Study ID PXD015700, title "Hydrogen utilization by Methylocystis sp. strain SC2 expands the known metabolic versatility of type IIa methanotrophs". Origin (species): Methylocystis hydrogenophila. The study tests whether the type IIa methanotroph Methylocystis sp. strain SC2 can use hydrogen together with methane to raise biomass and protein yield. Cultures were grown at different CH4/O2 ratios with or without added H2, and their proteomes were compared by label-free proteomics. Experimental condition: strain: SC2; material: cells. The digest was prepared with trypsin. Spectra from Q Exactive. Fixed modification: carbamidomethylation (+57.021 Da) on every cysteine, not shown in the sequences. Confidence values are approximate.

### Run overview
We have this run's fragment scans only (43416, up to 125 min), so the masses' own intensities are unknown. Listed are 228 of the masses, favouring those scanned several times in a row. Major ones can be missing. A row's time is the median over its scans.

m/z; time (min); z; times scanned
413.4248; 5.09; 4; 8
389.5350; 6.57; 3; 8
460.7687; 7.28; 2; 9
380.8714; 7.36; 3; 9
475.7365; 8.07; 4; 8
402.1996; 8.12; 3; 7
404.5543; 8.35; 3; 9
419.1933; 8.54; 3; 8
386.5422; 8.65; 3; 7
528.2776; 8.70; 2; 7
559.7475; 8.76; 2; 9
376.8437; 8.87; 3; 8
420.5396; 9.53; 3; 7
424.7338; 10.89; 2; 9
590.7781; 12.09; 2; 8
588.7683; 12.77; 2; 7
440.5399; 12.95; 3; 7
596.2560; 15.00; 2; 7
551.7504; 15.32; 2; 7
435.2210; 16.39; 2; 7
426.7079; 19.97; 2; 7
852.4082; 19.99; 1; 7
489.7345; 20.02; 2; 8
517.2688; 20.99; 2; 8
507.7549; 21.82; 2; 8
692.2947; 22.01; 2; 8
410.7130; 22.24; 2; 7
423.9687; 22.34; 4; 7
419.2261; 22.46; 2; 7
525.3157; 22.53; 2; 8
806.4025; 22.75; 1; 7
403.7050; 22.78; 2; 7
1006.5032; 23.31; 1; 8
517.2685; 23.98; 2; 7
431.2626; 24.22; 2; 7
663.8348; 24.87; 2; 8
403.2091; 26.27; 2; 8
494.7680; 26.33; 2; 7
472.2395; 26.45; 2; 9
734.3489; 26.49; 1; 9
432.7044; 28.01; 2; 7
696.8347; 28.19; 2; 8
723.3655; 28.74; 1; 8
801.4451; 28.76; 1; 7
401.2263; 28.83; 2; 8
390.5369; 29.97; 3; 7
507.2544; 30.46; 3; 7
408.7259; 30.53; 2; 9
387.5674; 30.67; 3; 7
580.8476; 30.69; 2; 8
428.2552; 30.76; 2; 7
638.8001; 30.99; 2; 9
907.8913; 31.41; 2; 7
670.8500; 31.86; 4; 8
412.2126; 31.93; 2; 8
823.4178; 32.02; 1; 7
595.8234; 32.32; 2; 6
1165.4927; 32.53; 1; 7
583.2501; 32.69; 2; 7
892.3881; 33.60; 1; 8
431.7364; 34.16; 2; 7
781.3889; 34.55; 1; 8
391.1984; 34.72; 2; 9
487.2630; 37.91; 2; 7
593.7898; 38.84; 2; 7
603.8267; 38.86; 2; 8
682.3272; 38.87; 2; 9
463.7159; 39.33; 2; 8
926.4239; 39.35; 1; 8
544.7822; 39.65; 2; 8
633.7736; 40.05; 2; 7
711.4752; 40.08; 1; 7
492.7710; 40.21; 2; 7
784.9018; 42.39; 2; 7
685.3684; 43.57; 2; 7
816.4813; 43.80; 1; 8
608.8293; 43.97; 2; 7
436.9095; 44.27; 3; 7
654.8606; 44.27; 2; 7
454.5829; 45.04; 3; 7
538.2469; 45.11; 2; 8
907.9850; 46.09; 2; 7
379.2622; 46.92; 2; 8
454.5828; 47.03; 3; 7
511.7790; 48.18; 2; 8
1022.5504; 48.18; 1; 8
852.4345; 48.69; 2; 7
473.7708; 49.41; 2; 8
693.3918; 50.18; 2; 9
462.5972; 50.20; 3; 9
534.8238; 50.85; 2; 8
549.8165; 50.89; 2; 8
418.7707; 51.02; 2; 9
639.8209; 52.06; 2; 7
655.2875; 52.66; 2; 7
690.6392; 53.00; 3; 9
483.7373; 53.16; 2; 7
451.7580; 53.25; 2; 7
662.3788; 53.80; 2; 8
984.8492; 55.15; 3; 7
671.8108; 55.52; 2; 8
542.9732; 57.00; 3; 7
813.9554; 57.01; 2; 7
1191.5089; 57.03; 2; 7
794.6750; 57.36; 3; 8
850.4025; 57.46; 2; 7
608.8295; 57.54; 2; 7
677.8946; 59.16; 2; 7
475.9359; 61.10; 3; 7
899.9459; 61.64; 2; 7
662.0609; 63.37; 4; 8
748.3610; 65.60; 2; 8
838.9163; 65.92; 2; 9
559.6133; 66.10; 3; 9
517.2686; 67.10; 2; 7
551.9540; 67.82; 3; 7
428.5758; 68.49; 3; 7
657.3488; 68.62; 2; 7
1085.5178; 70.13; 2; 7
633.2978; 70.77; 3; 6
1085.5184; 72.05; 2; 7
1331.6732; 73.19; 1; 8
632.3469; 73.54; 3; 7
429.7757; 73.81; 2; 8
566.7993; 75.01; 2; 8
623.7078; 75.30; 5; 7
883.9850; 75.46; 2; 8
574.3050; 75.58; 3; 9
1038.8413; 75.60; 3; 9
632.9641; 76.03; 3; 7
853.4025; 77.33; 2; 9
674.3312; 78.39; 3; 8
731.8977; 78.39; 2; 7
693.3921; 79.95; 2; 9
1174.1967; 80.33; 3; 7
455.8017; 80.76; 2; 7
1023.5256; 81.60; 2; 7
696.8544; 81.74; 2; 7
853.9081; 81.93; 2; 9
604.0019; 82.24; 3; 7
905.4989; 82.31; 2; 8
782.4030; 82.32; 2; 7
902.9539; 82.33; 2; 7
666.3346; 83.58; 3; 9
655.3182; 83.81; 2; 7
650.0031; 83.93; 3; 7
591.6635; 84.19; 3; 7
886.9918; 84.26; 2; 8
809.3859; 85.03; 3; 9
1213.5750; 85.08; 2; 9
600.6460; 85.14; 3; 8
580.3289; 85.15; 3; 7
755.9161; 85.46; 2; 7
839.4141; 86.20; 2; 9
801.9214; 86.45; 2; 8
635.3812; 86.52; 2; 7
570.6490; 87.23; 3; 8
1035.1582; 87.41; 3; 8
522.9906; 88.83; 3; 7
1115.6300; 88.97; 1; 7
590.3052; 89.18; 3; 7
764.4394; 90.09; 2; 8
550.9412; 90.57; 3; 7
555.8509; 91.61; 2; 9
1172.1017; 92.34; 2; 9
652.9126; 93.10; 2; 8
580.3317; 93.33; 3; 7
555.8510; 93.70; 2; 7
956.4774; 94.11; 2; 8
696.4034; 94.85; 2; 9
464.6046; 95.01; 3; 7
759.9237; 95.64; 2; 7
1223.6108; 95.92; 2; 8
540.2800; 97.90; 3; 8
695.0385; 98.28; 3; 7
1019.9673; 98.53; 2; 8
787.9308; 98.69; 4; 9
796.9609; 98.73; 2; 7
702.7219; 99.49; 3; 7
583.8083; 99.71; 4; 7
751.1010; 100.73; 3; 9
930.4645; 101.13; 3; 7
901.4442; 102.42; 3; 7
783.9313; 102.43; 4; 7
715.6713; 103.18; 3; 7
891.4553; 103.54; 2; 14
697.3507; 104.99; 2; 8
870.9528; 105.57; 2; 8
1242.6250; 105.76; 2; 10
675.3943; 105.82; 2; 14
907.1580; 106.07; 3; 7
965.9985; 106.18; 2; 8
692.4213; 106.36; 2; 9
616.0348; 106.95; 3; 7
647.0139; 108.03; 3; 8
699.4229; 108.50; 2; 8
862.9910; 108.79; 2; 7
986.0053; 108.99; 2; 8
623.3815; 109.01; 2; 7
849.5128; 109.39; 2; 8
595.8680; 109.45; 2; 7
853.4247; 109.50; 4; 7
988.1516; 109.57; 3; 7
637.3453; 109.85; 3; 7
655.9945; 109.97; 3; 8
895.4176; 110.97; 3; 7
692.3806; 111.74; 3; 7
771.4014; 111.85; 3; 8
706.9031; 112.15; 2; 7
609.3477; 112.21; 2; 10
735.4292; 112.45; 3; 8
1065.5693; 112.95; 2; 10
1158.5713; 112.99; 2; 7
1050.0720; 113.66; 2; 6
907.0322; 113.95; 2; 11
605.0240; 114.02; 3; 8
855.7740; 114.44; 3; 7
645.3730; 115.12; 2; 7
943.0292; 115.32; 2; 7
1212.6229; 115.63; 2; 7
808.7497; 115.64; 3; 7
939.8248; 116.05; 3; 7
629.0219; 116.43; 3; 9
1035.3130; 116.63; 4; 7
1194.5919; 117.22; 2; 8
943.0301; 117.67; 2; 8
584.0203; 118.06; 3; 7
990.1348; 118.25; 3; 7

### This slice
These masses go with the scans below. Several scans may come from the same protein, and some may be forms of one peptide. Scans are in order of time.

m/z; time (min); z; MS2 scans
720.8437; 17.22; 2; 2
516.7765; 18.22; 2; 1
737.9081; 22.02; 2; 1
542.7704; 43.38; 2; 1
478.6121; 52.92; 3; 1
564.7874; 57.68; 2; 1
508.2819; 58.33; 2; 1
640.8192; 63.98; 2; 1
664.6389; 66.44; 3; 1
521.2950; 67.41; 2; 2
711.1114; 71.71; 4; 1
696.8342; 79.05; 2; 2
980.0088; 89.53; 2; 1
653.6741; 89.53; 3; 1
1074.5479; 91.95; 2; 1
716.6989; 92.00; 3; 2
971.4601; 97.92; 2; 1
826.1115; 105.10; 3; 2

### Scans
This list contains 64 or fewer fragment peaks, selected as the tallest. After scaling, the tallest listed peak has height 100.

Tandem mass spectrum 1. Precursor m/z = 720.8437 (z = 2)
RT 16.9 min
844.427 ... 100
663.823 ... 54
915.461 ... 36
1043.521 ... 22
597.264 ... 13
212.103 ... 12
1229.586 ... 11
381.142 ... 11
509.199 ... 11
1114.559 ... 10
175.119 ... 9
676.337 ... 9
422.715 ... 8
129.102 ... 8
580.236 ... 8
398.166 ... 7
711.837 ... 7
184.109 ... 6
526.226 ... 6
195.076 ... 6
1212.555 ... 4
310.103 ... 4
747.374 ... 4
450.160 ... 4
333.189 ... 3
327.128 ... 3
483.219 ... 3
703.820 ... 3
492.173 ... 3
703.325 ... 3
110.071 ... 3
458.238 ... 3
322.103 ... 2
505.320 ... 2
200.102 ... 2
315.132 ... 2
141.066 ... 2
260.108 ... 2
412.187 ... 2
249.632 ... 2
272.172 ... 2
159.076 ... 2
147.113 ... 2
Peaks accounted for: y1 (175.119), y3 (333.189), y8 (676.337), y9 (747.374), y10 (844.427), y10(2+) (422.715), y11 (915.461), y11(2+) (458.238), y12 (1043.521), y13 (1114.559), y14 (1229.586), y15(2+) (663.823), b2 (212.103), b3 (327.128), b4 (398.166), b5 (526.226), b6 (597.264), y14-17 (1212.555), b2-17 (195.076), b3-17 (310.103), b4-17 (381.142), b5-17 (509.199), b6-17 (580.236), a2 (184.109), p-18(2+) (711.837), internal AS-18 (141.066), internal AS (159.076), internal AQ (200.102), internal DAQ (315.132), internal PDAQA (483.219)
First choice: NPDAQAPAGGASASAR, probability 99%
Source protein: a variant or close relative of Serine hydrolase (F7D13_00315, A0ABX6ECN0, Methylocystis rosea)

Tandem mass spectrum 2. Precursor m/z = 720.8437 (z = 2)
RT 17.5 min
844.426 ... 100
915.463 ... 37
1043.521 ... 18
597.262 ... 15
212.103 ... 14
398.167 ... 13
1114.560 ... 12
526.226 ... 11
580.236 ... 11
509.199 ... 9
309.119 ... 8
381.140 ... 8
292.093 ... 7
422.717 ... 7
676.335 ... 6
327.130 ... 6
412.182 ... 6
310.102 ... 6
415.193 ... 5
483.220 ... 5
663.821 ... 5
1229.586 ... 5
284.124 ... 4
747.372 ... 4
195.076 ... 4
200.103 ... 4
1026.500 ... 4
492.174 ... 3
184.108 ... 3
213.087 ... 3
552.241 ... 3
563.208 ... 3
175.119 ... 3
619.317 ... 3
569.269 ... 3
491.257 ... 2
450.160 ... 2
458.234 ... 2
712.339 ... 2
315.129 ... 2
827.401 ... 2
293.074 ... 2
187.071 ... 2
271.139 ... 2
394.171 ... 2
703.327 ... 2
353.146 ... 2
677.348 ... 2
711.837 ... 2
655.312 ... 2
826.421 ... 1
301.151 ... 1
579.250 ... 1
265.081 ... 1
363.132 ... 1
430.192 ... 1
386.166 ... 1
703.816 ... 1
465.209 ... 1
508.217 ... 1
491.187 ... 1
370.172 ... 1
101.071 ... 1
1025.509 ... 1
The same precursor as scan 1. Shared peaks include scan 1's y10, y10(2+), y11, y11(2+), y12, y13, y14 and y15(2+).
Peaks accounted for: y1 (175.119), y5 (491.257), y7 (619.317), y8 (676.335), y9 (747.372), y10 (844.426), y10(2+) (422.717), y11 (915.463), y11(2+) (458.234), y12 (1043.521), y13 (1114.560), y14 (1229.586), y15(2+) (663.821), b2 (212.103), b3 (327.130), b4 (398.167), b5 (526.226), b6 (597.262), y10-18 (826.421), y10-17 (827.401), y12-18 (1025.509), y12-17 (1026.500), y15-17(2+) (655.312), b2-17 (195.076), b3-18 (309.119), b3-17 (310.102), b4-17 (381.140), b5-18 (508.217), b5-17 (509.199), b6-18 (579.250), b6-17 (580.236), a2 (184.108), a4 (370.172), a6 (569.269), p-18(2+) (711.837), internal DA (187.071), internal AQ (200.103), internal PD (213.087), internal AQA (271.139), internal PDA (284.124), internal DAQ (315.129), internal DAQA (386.166), internal PDAQ (412.182), internal PDAQA (483.220), imm. Q (101.071), p-18(2+)+i (712.339)
First choice: NPDAQAPAGGASASAR, probability 99%
Source protein: a variant or close relative of Serine hydrolase (F7D13_00315, A0ABX6ECN0, Methylocystis rosea)

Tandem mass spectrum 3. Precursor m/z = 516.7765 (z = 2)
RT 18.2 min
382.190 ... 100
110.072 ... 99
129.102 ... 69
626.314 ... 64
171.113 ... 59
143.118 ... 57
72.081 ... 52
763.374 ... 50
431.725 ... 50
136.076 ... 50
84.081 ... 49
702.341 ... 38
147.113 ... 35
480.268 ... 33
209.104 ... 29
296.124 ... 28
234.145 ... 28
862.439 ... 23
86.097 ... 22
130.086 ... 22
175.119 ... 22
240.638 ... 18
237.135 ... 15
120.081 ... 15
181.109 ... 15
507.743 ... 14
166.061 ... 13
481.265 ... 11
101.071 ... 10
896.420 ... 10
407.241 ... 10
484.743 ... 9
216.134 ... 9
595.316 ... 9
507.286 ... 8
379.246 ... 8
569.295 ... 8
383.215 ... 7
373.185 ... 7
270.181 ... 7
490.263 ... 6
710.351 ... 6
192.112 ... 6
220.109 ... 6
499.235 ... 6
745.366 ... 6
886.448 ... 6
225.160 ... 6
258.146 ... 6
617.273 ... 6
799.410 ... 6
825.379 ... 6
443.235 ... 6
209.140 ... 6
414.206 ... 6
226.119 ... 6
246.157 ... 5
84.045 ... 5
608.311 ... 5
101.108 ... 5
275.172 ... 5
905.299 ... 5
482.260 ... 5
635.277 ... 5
Peaks accounted for: y1 (147.113), y2 (234.145), y4 (482.260), y5 (569.295), y6 (626.314), y7 (763.374), y7(2+) (382.190), y8 (862.439), y8(2+) (431.725), b2 (171.113), b3 (270.181), b4 (407.241), b8 (799.410), b9 (886.448), y1-18 (129.102), y1-17 (130.086), y2-18 (216.134), y7-18 (745.366), y7-18(2+) (373.185), a2 (143.118), a4 (379.246), internal VH-28 (209.140), internal VH (237.135), imm. V (72.081), imm. K-17 (84.081), imm. K (101.108), imm. H (110.072), imm. F (120.081)
First choice: AVVHGSTFSK, probability 99%
Source protein: Aspartate aminotransferase family protein (EHO51_07060, A0A3G8MBA4, Methylocystis rosea)

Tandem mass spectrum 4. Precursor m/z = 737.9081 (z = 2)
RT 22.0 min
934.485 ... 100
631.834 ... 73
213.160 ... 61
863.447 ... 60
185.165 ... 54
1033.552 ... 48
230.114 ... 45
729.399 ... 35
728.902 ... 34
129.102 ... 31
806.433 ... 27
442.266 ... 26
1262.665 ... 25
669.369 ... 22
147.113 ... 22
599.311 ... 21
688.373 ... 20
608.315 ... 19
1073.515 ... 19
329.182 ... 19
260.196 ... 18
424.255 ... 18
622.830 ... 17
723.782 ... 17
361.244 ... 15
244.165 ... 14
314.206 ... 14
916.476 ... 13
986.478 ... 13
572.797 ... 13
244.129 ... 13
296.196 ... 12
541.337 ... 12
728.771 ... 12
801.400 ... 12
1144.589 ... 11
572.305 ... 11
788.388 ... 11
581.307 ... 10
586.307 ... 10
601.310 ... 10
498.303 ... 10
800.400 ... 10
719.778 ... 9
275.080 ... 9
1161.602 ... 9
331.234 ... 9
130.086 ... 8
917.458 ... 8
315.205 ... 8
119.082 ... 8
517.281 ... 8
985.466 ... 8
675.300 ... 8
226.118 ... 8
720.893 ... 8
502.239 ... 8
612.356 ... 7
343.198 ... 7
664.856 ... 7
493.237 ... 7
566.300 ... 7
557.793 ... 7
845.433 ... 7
Peaks accounted for: y1 (147.113), y2 (260.196), y3 (361.244), y4 (498.303), y6 (669.369), y7 (806.433), y8 (863.447), y9 (934.485), y10 (1033.552), y10(2+) (517.281), y11 (1161.602), y11(2+) (581.307), y12 (1262.665), y12(2+) (631.834), y13(2+) (688.373), b2 (213.160), b3 (314.206), b4 (442.266), b5 (541.337), b11(2+) (557.793), b12(2+) (608.315), b13(2+) (664.856), y1-18 (129.102), y1-17 (130.086), y8-18 (845.433), y9-18 (916.476), y9-17 (917.458), y11-17 (1144.589), y11-18(2+) (572.305), y11-17(2+) (572.797), y12-18(2+) (622.830), b3-18 (296.196), b4-18 (424.255), b12-18(2+) (599.311), a2 (185.165), p-18(2+) (728.902), p-17(2+) (729.399), internal TQ (230.114), internal TQV (329.182), internal LTQ (343.198)
First choice: VLTQVAGHGNHTIK, probability 99%
Source protein: Aspartate aminotransferase family protein (EHO51_07060, A0A3G8MBA4, Methylocystis rosea)

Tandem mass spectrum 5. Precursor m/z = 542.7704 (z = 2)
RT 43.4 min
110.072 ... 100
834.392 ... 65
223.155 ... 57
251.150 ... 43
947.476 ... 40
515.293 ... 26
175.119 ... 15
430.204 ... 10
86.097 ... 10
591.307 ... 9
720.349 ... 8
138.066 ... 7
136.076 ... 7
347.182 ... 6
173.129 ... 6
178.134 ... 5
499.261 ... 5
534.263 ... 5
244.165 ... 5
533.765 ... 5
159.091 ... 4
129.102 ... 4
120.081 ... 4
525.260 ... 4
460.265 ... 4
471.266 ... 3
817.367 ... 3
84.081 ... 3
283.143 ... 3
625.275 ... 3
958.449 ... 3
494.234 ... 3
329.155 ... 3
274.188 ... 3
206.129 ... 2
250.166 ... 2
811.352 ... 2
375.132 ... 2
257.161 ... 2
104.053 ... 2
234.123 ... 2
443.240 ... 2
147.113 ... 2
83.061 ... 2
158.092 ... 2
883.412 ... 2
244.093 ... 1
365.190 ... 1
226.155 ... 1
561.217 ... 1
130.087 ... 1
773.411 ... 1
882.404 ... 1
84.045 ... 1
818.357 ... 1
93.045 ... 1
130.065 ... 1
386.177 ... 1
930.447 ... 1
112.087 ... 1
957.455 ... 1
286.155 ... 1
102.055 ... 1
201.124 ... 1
Peaks accounted for: y1 (175.119), y2 (274.188), y3 (460.265), y4 (591.307), y5 (720.349), y6 (834.392), y7 (947.476), b2 (251.150), b3 (365.190), b4 (494.234), b5 (625.275), b6 (811.352), y1-17 (158.092), y2-17 (257.161), y3-17 (443.240), y6-17 (817.367), y7-17 (930.447), b3-18 (347.182), a2 (223.155), p-18(2+) (533.765), p-17(2+) (534.263), internal NE (244.093), internal WV (286.155), internal NEM (375.132), imm. E-18 (84.045), imm. L/I (86.097), imm. E (102.055), imm. M (104.053), imm. H (110.072), imm. R-17 (112.087), imm. W (159.091)
First choice: HLNEMWVR, probability 99%
Source protein: Aspartate aminotransferase family protein (EHO51_07060, A0A3G8MBA4, Methylocystis rosea)

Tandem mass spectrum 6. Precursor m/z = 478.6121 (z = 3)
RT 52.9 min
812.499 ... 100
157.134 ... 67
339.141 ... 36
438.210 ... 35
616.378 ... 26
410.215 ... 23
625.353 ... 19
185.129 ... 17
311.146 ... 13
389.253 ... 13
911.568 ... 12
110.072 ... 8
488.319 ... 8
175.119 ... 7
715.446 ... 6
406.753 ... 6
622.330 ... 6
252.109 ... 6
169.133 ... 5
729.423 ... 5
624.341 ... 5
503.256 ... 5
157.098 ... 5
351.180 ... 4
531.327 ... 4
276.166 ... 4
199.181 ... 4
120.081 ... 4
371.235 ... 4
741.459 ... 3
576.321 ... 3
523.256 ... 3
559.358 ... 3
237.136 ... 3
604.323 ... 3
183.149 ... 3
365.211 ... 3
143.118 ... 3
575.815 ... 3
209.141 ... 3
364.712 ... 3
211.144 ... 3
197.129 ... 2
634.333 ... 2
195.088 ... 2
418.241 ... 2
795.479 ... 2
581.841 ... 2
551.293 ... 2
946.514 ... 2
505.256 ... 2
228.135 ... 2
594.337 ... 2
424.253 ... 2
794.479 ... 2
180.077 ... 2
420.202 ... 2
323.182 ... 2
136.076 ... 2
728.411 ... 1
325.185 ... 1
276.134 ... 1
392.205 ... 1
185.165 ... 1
Peaks accounted for: y1 (175.119), y2 (276.166), y3 (389.253), y4 (488.319), y5 (559.358), y6 (616.378), y7 (715.446), y8 (812.499), y8(2+) (406.753), y9 (911.568), y12(2+) (581.841), y13(2+) (625.353), b2 (185.129), b7 (622.330), b11 (946.514), y8-17 (795.479), b6-18 (505.256), b7-18 (604.323), a2 (157.134), a7 (594.337), internal VG (157.098), internal VP-28 (169.133), internal GH (195.088), internal VP (197.129), internal HV-28 (209.141), internal VGA (228.135), internal HV (237.136), internal GGH (252.109), internal PVGA (325.185), internal SGGH (339.141), internal GGHV (351.180), internal PVGAV (424.253), imm. H (110.072)
First choice: ALSGGHVPVGAVLTR, probability 99%
Source protein: Aspartate aminotransferase family protein (EHO51_07060, A0A3G8MBA4, Methylocystis rosea)

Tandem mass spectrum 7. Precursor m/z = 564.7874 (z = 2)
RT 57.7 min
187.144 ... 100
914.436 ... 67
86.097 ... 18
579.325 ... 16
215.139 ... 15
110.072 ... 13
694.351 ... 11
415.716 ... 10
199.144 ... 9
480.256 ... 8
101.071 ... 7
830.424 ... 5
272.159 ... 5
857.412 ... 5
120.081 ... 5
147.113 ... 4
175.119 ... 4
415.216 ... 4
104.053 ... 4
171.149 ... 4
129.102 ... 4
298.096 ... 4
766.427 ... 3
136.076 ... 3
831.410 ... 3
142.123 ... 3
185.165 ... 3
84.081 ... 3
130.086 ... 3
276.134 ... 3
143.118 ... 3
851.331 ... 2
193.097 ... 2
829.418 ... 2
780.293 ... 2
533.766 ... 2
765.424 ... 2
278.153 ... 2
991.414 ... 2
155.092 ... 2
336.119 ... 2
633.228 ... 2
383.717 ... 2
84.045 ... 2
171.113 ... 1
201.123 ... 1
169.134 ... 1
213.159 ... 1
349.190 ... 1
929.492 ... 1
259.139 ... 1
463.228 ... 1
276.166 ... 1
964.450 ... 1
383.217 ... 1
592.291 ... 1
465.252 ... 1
Peaks accounted for: y1 (175.119), y2 (276.166), y4 (480.256), y5 (579.325), y6 (694.351), y7 (857.412), y8 (914.436), b2 (215.139), b3 (272.159), y2-17 (259.139), y4-17 (463.228), a2 (187.144), internal IG-28 (143.118), internal IG (171.113), internal GYD (336.119), imm. L/I (86.097), imm. F (120.081), imm. Y (136.076)
First choice: TIGYDVGFTR, probability 99%
Source protein: Aspartate aminotransferase family protein (EHO51_07060, A0A3G8MBA4, Methylocystis rosea)
Probably co-isolated: HCFGMFAMK, charge 2, m/z 564.74; its peaks: y1 (147.113), y2 (278.153), b2 (298.096), y3 (349.190), b5 (633.228), b6 (780.293), b7 (851.331), y8 (991.414)

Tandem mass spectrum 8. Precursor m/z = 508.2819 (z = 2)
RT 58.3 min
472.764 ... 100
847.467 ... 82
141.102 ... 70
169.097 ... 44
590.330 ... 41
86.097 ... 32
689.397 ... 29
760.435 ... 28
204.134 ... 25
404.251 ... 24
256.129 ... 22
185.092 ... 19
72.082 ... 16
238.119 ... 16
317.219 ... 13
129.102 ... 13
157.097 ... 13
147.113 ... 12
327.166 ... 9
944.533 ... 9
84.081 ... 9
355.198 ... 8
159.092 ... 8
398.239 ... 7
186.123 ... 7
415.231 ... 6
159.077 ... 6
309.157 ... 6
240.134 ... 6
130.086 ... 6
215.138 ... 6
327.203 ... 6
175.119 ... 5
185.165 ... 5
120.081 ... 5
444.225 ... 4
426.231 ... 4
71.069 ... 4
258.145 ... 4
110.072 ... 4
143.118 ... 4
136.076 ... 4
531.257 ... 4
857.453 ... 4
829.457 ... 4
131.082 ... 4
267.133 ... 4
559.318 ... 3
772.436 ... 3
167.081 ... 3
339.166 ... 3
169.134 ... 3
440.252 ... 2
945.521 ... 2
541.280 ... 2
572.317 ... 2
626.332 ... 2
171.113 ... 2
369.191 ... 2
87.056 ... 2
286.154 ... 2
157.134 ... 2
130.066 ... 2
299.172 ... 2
Peaks accounted for: y1 (147.113), y2 (204.134), y3 (317.219), y4 (404.251), y5 (590.330), y6 (689.397), y7 (760.435), y8 (847.467), y9(2+) (472.764), b2 (169.097), b3 (256.129), b4 (327.166), b5 (426.231), y1-18 (129.102), y1-17 (130.086), y2-18 (186.123), y5-18 (572.317), y8-18 (829.457), y8-18(2+) (415.231), b3-18 (238.119), b4-18 (309.157), a2 (141.102), a4 (299.172), a5 (398.239), internal SA-28 (131.082), internal AV-28 (143.118), internal PS-28 (157.097), internal SA (159.077), internal PS-18 (167.081), internal AV (171.113), internal PS (185.092), internal SAV-18 (240.134), internal SAV (258.145), internal VW (286.154), internal PSAV (355.198), internal SAVW (444.225), internal PSAVW (541.280), imm. V (72.082), imm. K-17 (84.081), imm. L/I (86.097), imm. W (159.092)
First choice: APSAVWSLGK, probability 99%
Source protein: Aspartate aminotransferase family protein (EHO51_07060, A0A3G8MBA4, Methylocystis rosea)

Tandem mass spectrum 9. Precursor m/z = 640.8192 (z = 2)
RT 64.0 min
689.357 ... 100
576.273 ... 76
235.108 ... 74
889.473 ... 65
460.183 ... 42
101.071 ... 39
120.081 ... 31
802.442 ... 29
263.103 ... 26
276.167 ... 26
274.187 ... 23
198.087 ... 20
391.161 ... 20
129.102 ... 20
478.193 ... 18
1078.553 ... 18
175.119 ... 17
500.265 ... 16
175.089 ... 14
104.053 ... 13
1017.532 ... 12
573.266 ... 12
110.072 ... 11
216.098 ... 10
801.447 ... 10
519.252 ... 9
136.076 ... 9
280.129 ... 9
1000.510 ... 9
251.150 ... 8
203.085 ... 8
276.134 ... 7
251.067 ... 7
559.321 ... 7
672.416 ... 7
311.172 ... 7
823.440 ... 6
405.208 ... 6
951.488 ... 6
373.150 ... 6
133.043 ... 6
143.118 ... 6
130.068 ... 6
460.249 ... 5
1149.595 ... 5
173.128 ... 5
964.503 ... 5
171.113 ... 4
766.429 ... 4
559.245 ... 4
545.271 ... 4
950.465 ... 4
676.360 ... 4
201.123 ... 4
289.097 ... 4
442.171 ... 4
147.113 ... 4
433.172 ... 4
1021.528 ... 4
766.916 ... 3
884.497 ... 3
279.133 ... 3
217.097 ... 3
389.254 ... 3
Peaks accounted for: y1 (175.119), y2 (274.187), y4 (460.249), y5 (559.321), y7 (801.447), y8 (964.503), y9 (1021.528), y10 (1078.553), y11 (1149.595), b2 (203.085), a2 (175.089), imm. M (104.053), imm. Y (136.076)
First choice: MAGGYELVADVR, probability 99%
Source protein: Aspartate aminotransferase family protein (EHO51_07060, A0A3G8MBA4, Methylocystis rosea)
Probably co-isolated: DFQSIIGNETR, charge 2, m/z 640.32; its peaks: b2 (263.103), y2 (276.167), b3 (391.161), y3 (405.208), b4 (478.193), y4 (519.252), y5 (576.273), y6 (689.357), y7 (802.442), y8 (889.473), y9 (1017.532)

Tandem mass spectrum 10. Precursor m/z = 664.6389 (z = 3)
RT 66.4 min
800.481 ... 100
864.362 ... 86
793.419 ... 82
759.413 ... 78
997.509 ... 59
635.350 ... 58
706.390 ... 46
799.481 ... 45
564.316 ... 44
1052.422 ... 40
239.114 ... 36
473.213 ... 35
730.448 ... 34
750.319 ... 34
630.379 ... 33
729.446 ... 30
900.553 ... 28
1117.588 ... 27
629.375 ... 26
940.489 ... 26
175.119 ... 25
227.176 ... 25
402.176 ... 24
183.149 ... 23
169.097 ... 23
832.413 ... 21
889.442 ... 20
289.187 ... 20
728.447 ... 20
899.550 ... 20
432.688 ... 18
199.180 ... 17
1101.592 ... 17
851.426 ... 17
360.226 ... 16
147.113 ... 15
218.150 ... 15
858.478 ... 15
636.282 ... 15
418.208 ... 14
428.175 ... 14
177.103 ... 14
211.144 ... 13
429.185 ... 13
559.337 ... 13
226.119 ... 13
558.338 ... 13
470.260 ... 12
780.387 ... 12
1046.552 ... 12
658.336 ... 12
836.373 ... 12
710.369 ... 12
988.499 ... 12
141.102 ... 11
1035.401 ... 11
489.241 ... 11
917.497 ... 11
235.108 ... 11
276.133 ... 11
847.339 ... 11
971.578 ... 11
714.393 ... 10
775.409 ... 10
Peaks accounted for: y1 (147.113), y2 (218.150), y3 (289.187), y4 (360.226), y6 (564.316), y7 (635.350), y8 (706.390), y9 (793.419), y10 (940.489), y11 (997.509), b2 (239.114), b3 (402.176), b4 (473.213), b5 (636.282), b6 (750.319), b7 (864.362), b7(2+) (432.688), b9 (1052.422), y9-18 (775.409), b7-17 (847.339), b9-17 (1035.401), a7 (836.373), internal YA (235.108), internal AGF (276.133)
First choice: THYAYNNMGFSAAGFAAAK, probability 99%
Source protein: Serine hydrolase (F7D13_00315, A0ABX6ECN0, Methylocystis rosea)
Probably co-isolated: DSGPAVAVAAGLAAR, charge 2, m/z 663.36; its peaks: y1 (175.119), b5 (428.175), y6 (558.338), y7 (629.375), y9 (799.481)

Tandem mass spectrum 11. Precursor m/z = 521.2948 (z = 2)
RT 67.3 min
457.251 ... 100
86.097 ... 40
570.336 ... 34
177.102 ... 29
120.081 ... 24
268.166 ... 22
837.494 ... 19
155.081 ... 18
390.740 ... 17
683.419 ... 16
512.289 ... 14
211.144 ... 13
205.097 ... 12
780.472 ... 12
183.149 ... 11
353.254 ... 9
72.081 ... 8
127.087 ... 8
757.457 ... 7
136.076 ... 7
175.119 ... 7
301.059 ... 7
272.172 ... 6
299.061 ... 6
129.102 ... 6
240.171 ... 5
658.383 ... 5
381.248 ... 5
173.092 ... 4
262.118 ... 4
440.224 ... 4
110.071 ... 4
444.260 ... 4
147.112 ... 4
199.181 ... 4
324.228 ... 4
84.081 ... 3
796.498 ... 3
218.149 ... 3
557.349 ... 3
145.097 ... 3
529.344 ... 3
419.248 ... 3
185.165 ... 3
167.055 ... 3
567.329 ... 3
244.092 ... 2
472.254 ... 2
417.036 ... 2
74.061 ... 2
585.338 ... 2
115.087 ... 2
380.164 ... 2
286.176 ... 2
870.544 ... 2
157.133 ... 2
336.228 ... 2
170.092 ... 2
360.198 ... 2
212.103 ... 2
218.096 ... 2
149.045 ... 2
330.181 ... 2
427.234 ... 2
Peaks accounted for: y1 (175.119), y3 (360.198), y4 (457.251), y5 (570.336), y6 (683.419), y7 (780.472), y7(2+) (390.740), y8 (837.494), y8(2+) (419.248), b2 (205.097), b3 (262.118), b5 (472.254), b6 (585.338), y4-17 (440.224), b6-18 (567.329), a2 (177.102), a5 (444.260), p-18(2+) (512.289), internal GP-28 (127.087), internal GP (155.081), internal PL-28 (183.149), internal PL (211.144), internal PN (212.103), internal GPL (268.166), internal PLL (324.228), internal GPLL (381.248), imm. L/I (86.097), imm. F (120.081)
First choice: GFGPLLPNAR, probability 99%
Source protein: Aspartate aminotransferase family protein (EHO51_07060, A0A3G8MBA4, Methylocystis rosea)
Probably co-isolated: TAIVEGLALR, charge 2, m/z 521.82; its peaks: b2 (173.092), b3 (286.176), y5 (529.344), y6 (658.383), y7 (757.457), y8 (870.544)

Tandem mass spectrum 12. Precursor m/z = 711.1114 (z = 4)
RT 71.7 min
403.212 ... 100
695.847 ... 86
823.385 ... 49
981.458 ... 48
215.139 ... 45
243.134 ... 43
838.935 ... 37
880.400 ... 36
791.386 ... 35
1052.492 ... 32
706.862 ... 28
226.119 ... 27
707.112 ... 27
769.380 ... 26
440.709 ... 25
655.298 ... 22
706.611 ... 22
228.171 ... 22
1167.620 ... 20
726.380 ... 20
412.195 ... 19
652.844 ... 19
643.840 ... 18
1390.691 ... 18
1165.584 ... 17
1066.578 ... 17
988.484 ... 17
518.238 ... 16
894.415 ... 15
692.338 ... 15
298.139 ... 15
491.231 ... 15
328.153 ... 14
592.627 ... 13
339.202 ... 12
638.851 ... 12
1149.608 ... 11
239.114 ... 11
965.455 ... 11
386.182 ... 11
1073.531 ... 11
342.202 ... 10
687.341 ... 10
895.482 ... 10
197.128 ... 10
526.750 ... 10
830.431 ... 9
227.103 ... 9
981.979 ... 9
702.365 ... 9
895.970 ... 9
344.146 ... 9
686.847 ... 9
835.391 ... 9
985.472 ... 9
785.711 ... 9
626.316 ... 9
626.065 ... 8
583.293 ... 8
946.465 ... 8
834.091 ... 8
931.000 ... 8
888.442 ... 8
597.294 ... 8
Peaks accounted for: y3 (403.212), y4 (518.238), y5 (655.298), y5(2+) (328.153), y7 (823.385), y7(2+) (412.195), y8 (880.400), y8(2+) (440.709), y9 (981.458), y9(2+) (491.231), y10 (1052.492), y10(2+) (526.750), y11 (1165.584), y11(2+) (583.293), y13 (1390.691), y13(2+) (695.847), y14(2+) (769.380), y16(2+) (888.442), y16(3+) (592.627), y19(3+) (692.338), y20(2+) (1073.531), y22(3+) (791.386), y23(3+) (834.091), b2 (243.134), b3 (342.202), b10 (1066.578), b11 (1167.620), b12(2+) (652.844), b13(2+) (726.380), b15(2+) (838.935), b16(2+) (895.482), b17(2+) (931.000), y3-17 (386.182), y13-18(2+) (686.847), y13-17(2+) (687.341), b11-18 (1149.608), b12-18(2+) (643.840), a2 (215.139), p-18(4+) (706.611), p-17(4+) (706.862), internal PQ (226.119), internal PE (227.103), internal VK (228.171), internal TH (239.114), internal PEA (298.139), internal PQI (339.202), p-17(4+)+i (707.112)
First choice: EIVKPEALADTHFPQIATGPAHDPMR, probability 99%
Source protein: Serine hydrolase (F7D13_00315, A0ABX6ECN0, Methylocystis rosea)

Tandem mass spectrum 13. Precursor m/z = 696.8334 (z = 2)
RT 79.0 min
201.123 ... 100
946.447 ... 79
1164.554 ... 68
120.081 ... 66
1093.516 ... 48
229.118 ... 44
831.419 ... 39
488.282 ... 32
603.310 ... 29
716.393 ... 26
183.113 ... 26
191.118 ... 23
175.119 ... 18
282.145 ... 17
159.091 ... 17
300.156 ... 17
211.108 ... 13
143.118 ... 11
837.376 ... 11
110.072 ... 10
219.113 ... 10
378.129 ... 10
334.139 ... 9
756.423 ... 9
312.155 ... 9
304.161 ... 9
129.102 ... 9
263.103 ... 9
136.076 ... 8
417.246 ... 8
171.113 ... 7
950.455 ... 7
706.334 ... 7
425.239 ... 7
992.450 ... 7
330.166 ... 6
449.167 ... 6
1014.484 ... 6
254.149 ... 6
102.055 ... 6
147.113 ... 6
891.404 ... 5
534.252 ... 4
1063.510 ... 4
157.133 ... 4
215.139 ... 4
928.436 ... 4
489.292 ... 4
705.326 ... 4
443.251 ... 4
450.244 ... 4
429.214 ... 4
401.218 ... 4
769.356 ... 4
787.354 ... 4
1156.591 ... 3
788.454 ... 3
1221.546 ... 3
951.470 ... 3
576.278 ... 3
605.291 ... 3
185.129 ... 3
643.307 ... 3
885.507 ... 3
Peaks accounted for: y1 (175.119), y2 (304.161), y3 (417.246), y4 (488.282), y5 (603.310), y6 (716.393), y7 (831.419), y8 (946.447), y9 (1093.516), y10 (1164.554), b2 (229.118), b3 (300.156), y8-18 (928.436), b2-18 (211.108), b3-18 (282.145), b4-18 (429.214), a1 (102.055), a2 (201.123), internal VA-28 (143.118), internal AL-28 (157.133), internal VA (171.113), internal AL (185.129), internal AF-28 (191.118), internal AF (219.113), internal FD (263.103), internal AFD (334.139), internal FDD (378.129), internal AFDD (449.167), imm. F (120.081)
First choice: EVAFDDLDALER, probability 99%
Source protein: Aspartate aminotransferase family protein (EHO51_07060, A0A3G8MBA4, Methylocystis rosea)

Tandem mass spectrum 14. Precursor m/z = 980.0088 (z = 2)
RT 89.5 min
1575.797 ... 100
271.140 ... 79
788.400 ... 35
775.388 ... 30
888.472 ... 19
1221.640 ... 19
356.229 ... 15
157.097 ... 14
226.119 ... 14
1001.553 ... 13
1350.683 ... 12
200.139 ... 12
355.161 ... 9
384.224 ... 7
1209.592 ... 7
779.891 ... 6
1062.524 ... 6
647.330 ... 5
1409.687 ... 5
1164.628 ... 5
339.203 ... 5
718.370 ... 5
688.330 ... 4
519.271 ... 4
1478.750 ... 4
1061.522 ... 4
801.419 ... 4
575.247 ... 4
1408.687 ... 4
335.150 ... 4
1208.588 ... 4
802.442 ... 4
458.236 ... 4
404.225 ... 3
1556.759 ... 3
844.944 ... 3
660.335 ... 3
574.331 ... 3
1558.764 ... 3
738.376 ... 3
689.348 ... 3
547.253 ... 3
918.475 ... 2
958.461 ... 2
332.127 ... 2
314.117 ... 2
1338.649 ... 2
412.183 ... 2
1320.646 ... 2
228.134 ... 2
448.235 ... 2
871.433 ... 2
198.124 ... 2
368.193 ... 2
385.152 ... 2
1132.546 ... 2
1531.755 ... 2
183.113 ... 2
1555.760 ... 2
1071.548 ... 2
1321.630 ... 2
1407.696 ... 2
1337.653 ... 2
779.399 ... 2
Peaks accounted for: y2 (335.150), y3 (448.235), y4 (519.271), y5 (647.330), y6 (718.370), y7 (775.388), y8 (888.472), y9 (1001.553), y10 (1164.628), y11 (1221.640), y12 (1350.683), y13 (1478.750), y14 (1575.797), y14(2+) (788.400), y15(2+) (844.944), b2 (157.097), b3 (271.140), b4 (384.224), b7 (738.376), b9 (958.461), b10 (1071.548), y14-17 (1558.764), y14-18(2+) (779.399), y14-17(2+) (779.891), a4 (356.229), internal PQ-28 (198.124), internal NI-28 (200.139), internal PQ (226.119), internal NI (228.134), internal IPQ (339.203), internal PQE (355.161), internal PQEG (412.183), internal PQEGY (575.247), internal PQEGYL (688.330)
First choice: GVNIPQEGYLLGAQALCR, probability 99%
Source protein: Aspartate aminotransferase family protein (EHO51_07060, A0A3G8MBA4, Methylocystis rosea)

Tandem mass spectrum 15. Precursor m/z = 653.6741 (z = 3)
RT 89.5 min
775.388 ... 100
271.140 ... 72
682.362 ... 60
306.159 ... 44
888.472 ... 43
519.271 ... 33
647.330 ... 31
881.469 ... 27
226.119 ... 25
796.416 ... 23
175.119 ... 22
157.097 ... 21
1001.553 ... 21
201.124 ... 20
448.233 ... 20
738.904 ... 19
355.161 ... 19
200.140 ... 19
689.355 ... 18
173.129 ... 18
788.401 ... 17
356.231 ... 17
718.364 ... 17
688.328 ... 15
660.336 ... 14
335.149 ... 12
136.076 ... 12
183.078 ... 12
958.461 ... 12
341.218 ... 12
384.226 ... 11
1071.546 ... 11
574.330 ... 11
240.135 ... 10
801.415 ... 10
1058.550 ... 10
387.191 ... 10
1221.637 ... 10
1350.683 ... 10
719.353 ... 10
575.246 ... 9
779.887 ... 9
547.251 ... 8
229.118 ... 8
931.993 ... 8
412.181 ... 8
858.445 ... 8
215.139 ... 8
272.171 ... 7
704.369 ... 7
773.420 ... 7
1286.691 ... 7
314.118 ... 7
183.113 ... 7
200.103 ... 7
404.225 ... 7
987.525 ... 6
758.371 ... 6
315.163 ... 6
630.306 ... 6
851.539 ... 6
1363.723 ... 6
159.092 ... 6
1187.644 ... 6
The same neutral mass as scan 14, in a different charge state and at about the same time. Recurring here: scan 14's y5, y6, y7, y8, y9, y11, y12 and y14(2+).
Peaks accounted for: y1 (175.119), y2 (335.149), y3 (448.233), y4 (519.271), y5 (647.330), y6 (718.364), y7 (775.388), y8 (888.472), y9 (1001.553), y11 (1221.637), y12 (1350.683), y14(2+) (788.401), b2 (157.097), b3 (271.140), b4 (384.226), b9 (958.461), b10 (1071.546), y5-17 (630.306), y14-17(2+) (779.887), a4 (356.231), internal AQ (200.103), internal PQ (226.119), internal PQE (355.161), internal PQEG (412.181), internal PQEGY (575.246), internal PQEGYL (688.328), imm. Y (136.076)
First choice: GVNIPQEGYLLGAQALCR, probability 99%
Source protein: Aspartate aminotransferase family protein (EHO51_07060, A0A3G8MBA4, Methylocystis rosea)

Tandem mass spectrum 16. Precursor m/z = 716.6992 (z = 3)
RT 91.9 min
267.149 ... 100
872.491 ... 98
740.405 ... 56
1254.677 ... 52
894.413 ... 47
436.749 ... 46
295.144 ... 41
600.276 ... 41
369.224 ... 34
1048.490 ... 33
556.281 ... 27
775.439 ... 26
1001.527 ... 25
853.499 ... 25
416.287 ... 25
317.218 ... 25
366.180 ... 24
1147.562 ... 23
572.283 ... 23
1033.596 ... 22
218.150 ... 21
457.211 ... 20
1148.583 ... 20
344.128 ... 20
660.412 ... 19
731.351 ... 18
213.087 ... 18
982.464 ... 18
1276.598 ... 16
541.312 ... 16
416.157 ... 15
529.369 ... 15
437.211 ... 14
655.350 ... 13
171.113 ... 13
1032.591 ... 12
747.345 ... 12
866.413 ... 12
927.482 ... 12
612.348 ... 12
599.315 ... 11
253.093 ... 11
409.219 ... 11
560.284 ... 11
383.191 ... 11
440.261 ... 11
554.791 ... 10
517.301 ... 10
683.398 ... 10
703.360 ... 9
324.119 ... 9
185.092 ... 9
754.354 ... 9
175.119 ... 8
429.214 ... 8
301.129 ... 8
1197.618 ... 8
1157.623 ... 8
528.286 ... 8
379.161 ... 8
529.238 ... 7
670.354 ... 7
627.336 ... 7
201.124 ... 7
Peaks accounted for: y2 (218.150), y3 (317.218), y4 (416.287), y5 (529.369), y6 (660.412), y7 (775.439), y8 (872.491), y8(2+) (436.749), y9 (1001.527), y11 (1157.623), y12 (1254.677), y17(2+) (927.482), b2 (295.144), b3 (366.180), b6 (731.351), b7 (894.413), b9 (1048.490), b10 (1147.562), b11 (1276.598), y2-17 (201.124), a2 (267.149), a6 (703.360), internal VA (171.113), internal PD-28 (185.092), internal PD (213.087), internal DH (253.093), internal HY (301.129), internal PDM (344.128), internal PGVE (383.191), internal DHY (416.157), internal AIDH (437.211), internal PDMI (457.211), internal IDHY (529.238), internal PDMIV (556.281), internal PDMIVV (655.350)
First choice: FFAIDHYPGVEPDMIVVAK, probability 99%
Source protein: Aspartate aminotransferase family protein (EHO51_07060, A0A3G8MBA4, Methylocystis rosea)

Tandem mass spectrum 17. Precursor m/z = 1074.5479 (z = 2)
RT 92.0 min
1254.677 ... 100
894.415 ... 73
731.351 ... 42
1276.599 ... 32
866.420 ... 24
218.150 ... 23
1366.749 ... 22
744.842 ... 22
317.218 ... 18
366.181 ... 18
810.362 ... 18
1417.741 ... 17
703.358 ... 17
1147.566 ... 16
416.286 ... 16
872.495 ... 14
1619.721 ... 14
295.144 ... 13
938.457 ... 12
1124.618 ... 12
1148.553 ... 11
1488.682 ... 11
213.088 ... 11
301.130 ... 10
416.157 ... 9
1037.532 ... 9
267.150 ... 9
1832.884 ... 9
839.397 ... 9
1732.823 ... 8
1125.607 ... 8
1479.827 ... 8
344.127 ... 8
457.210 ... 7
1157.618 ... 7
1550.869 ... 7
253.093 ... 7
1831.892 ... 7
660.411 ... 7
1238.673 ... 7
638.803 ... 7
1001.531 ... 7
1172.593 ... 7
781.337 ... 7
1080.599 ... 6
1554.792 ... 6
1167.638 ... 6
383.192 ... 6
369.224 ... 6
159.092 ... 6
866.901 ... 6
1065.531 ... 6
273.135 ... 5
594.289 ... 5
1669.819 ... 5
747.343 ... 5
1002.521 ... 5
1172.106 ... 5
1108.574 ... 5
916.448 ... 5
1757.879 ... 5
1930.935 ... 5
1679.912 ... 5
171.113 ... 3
The same neutral mass as scan 16, in a different charge state and at about the same time. Recurring here: that scan's y2, y3, y4, y6, y8, y9, y11 and y12.
Peaks accounted for: y2 (218.150), y3 (317.218), y4 (416.286), y6 (660.411), y8 (872.495), y9 (1001.531), y11 (1157.618), y12 (1254.677), y13 (1417.741), y14 (1554.792), y15 (1669.819), b2 (295.144), b3 (366.181), b5 (594.289), b6 (731.351), b7 (894.415), b10 (1147.566), b11 (1276.599), b11(2+) (638.803), b13 (1488.682), b13(2+) (744.842), b14 (1619.721), b14(2+) (810.362), b15 (1732.823), b15(2+) (866.901), b16 (1831.892), b16(2+) (916.448), b17 (1930.935), a2 (267.150), a6 (703.358), a7 (866.420), p-18(2+) (1065.531), internal VA (171.113), internal PD (213.088), internal DH (253.093), internal HY-28 (273.135), internal HY (301.130), internal PDM (344.127), internal PGVE (383.192), internal DHY (416.157), internal PDMI (457.210), b16+i (1832.884)
First choice: FFAIDHYPGVEPDMIVVAK, probability 99%
Source protein: Aspartate aminotransferase family protein (EHO51_07060, A0A3G8MBA4, Methylocystis rosea)

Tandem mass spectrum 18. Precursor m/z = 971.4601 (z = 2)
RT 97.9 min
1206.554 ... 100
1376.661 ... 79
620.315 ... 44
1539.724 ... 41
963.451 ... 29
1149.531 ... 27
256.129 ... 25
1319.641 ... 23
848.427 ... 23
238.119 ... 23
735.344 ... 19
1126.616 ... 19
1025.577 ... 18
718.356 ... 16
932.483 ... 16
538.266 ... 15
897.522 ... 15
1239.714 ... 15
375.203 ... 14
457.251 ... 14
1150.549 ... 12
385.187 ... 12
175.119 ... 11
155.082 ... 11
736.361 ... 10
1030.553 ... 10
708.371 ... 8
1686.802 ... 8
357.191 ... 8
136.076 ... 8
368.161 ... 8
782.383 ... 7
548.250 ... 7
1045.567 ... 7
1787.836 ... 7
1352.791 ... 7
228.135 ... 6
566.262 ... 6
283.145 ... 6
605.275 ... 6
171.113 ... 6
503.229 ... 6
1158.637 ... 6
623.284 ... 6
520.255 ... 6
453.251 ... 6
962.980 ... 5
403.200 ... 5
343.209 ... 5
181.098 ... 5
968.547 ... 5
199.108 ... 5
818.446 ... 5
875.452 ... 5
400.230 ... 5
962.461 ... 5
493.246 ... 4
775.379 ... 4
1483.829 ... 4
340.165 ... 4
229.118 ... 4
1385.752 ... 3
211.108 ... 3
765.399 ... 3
Peaks accounted for: y1 (175.119), y3 (343.209), y4 (400.230), y5 (457.251), y6 (620.315), y7 (735.344), y8 (848.427), y9 (963.451), y10 (1149.531), y11 (1206.554), y12 (1319.641), y13 (1376.661), y14 (1539.724), y15 (1686.802), y16 (1787.836), b2 (155.082), b3 (256.129), b4 (403.200), b5 (566.262), b6 (623.284), b7 (736.361), b3-18 (238.119), b4-18 (385.187), b5-18 (548.250), b6-18 (605.275), b7-18 (718.356), b8-18 (775.379), a3 (228.135), a4 (375.203), a5 (538.266), a7 (708.371), p-18(2+) (962.461), internal GL (171.113), internal PT-18 (181.098), internal PT (199.108), internal DI (229.118), internal LGW (357.191), internal FYG (368.161), imm. Y (136.076)
First choice: GPTFYGLGWDIDYGGPAR, probability 99%
Source protein: Serine hydrolase (F7D13_00315, A0ABX6ECN0, Methylocystis rosea)

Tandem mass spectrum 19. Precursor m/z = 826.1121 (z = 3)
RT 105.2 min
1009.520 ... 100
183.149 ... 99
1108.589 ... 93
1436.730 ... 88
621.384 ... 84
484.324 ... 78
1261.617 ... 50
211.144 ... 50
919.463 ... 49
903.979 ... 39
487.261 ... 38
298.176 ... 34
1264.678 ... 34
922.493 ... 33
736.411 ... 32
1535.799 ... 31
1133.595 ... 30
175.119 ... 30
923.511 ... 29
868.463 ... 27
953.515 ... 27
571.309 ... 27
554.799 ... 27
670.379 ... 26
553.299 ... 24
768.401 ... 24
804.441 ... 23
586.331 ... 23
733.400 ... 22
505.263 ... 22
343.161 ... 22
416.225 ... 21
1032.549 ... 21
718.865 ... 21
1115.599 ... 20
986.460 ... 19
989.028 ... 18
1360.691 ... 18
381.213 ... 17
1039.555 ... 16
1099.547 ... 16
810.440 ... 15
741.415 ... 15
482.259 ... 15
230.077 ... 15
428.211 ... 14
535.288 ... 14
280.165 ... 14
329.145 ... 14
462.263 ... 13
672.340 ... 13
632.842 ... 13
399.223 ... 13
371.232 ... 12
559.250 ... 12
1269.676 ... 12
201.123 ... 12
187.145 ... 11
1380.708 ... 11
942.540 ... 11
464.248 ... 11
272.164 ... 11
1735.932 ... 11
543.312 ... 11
Peaks accounted for: y1 (175.119), y4 (484.324), y5 (621.384), y6 (736.411), y7 (922.493), y8 (1009.520), y8(2+) (505.263), y9 (1108.589), y9(2+) (554.799), y11 (1264.678), y11(2+) (632.842), y13 (1436.730), y13(2+) (718.865), y14 (1535.799), y14(2+) (768.401), y16(2+) (868.463), y17(2+) (903.979), y18(2+) (953.515), y19(2+) (989.028), y20(2+) (1039.555), y22(2+) (1133.595), b2 (211.144), b3 (298.176), b4 (399.223), b6 (571.309), b7 (670.379), b8 (741.415), b14 (1269.676), b3-18 (280.165), b4-18 (381.213), b5-18 (482.259), b6-18 (553.299), b9-18 (810.440), a2 (183.149), a4 (371.232), a6 (543.312), internal LS (201.123), internal GDG (230.077), internal VGDG (329.145)
First choice: PLSTTAVASLVGDGVVSWDHPIVR, probability 99%
Source protein: a variant or close relative of Serine hydrolase (F7D13_00315, A0ABX6ECN0, Methylocystis rosea)

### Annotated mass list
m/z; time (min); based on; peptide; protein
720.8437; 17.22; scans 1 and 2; NPDAQAPAGGASASAR; a variant or close relative of Serine hydrolase (A0ABX6ECN0)
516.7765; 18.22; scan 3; AVVHGSTFSK; Aspartate aminotransferase family protein (A0A3G8MBA4)
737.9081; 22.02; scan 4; VLTQVAGHGNHTIK; Aspartate aminotransferase family protein (A0A3G8MBA4)
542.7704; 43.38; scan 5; HLNEMWVR; Aspartate aminotransferase family protein (A0A3G8MBA4)
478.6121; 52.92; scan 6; ALSGGHVPVGAVLTR; Aspartate aminotransferase family protein (A0A3G8MBA4)
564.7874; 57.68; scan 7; TIGYDVGFTR; Aspartate aminotransferase family protein (A0A3G8MBA4)
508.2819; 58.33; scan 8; APSAVWSLGK; Aspartate aminotransferase family protein (A0A3G8MBA4)
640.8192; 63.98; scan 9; MAGGYELVADVR; Aspartate aminotransferase family protein (A0A3G8MBA4)
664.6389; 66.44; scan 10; THYAYNNMGFSAAGFAAAK; Serine hydrolase (A0ABX6ECN0)
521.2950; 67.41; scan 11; GFGPLLPNAR; Aspartate aminotransferase family protein (A0A3G8MBA4)
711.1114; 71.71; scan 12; EIVKPEALADTHFPQIATGPAHDPMR; Serine hydrolase (A0ABX6ECN0)
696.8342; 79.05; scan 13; EVAFDDLDALER; Aspartate aminotransferase family protein (A0A3G8MBA4)
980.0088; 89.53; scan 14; GVNIPQEGYLLGAQALCR; Aspartate aminotransferase family protein (A0A3G8MBA4)
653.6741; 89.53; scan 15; GVNIPQEGYLLGAQALCR; Aspartate aminotransferase family protein (A0A3G8MBA4)
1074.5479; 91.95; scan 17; FFAIDHYPGVEPDMIVVAK; Aspartate aminotransferase family protein (A0A3G8MBA4)
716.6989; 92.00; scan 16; FFAIDHYPGVEPDMIVVAK; Aspartate aminotransferase family protein (A0A3G8MBA4)
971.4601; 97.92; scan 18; GPTFYGLGWDIDYGGPAR; Serine hydrolase (A0ABX6ECN0)
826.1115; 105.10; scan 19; PLSTTAVASLVGDGVVSWDHPIVR; a variant or close relative of Serine hydrolase (A0ABX6ECN0)

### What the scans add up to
- Scans 1, 2, 10, 12, 18 and 19: 5 peptides of Serine hydrolase (F7D13_00315, A0ABX6ECN0, Methylocystis rosea) or of its close relatives.
- Scans 3, 4, 5, 6, 7, 8, 9, 11, 13, 14, 15, 16 and 17: 11 peptides of Aspartate aminotransferase family protein (EHO51_07060, A0A3G8MBA4, Methylocystis rosea). These scans cover residues 15-22, 26-35, 161-182, 201-218, 239-272, 286-295, 333-344, 391-404 and 433-442 of its 455 residues.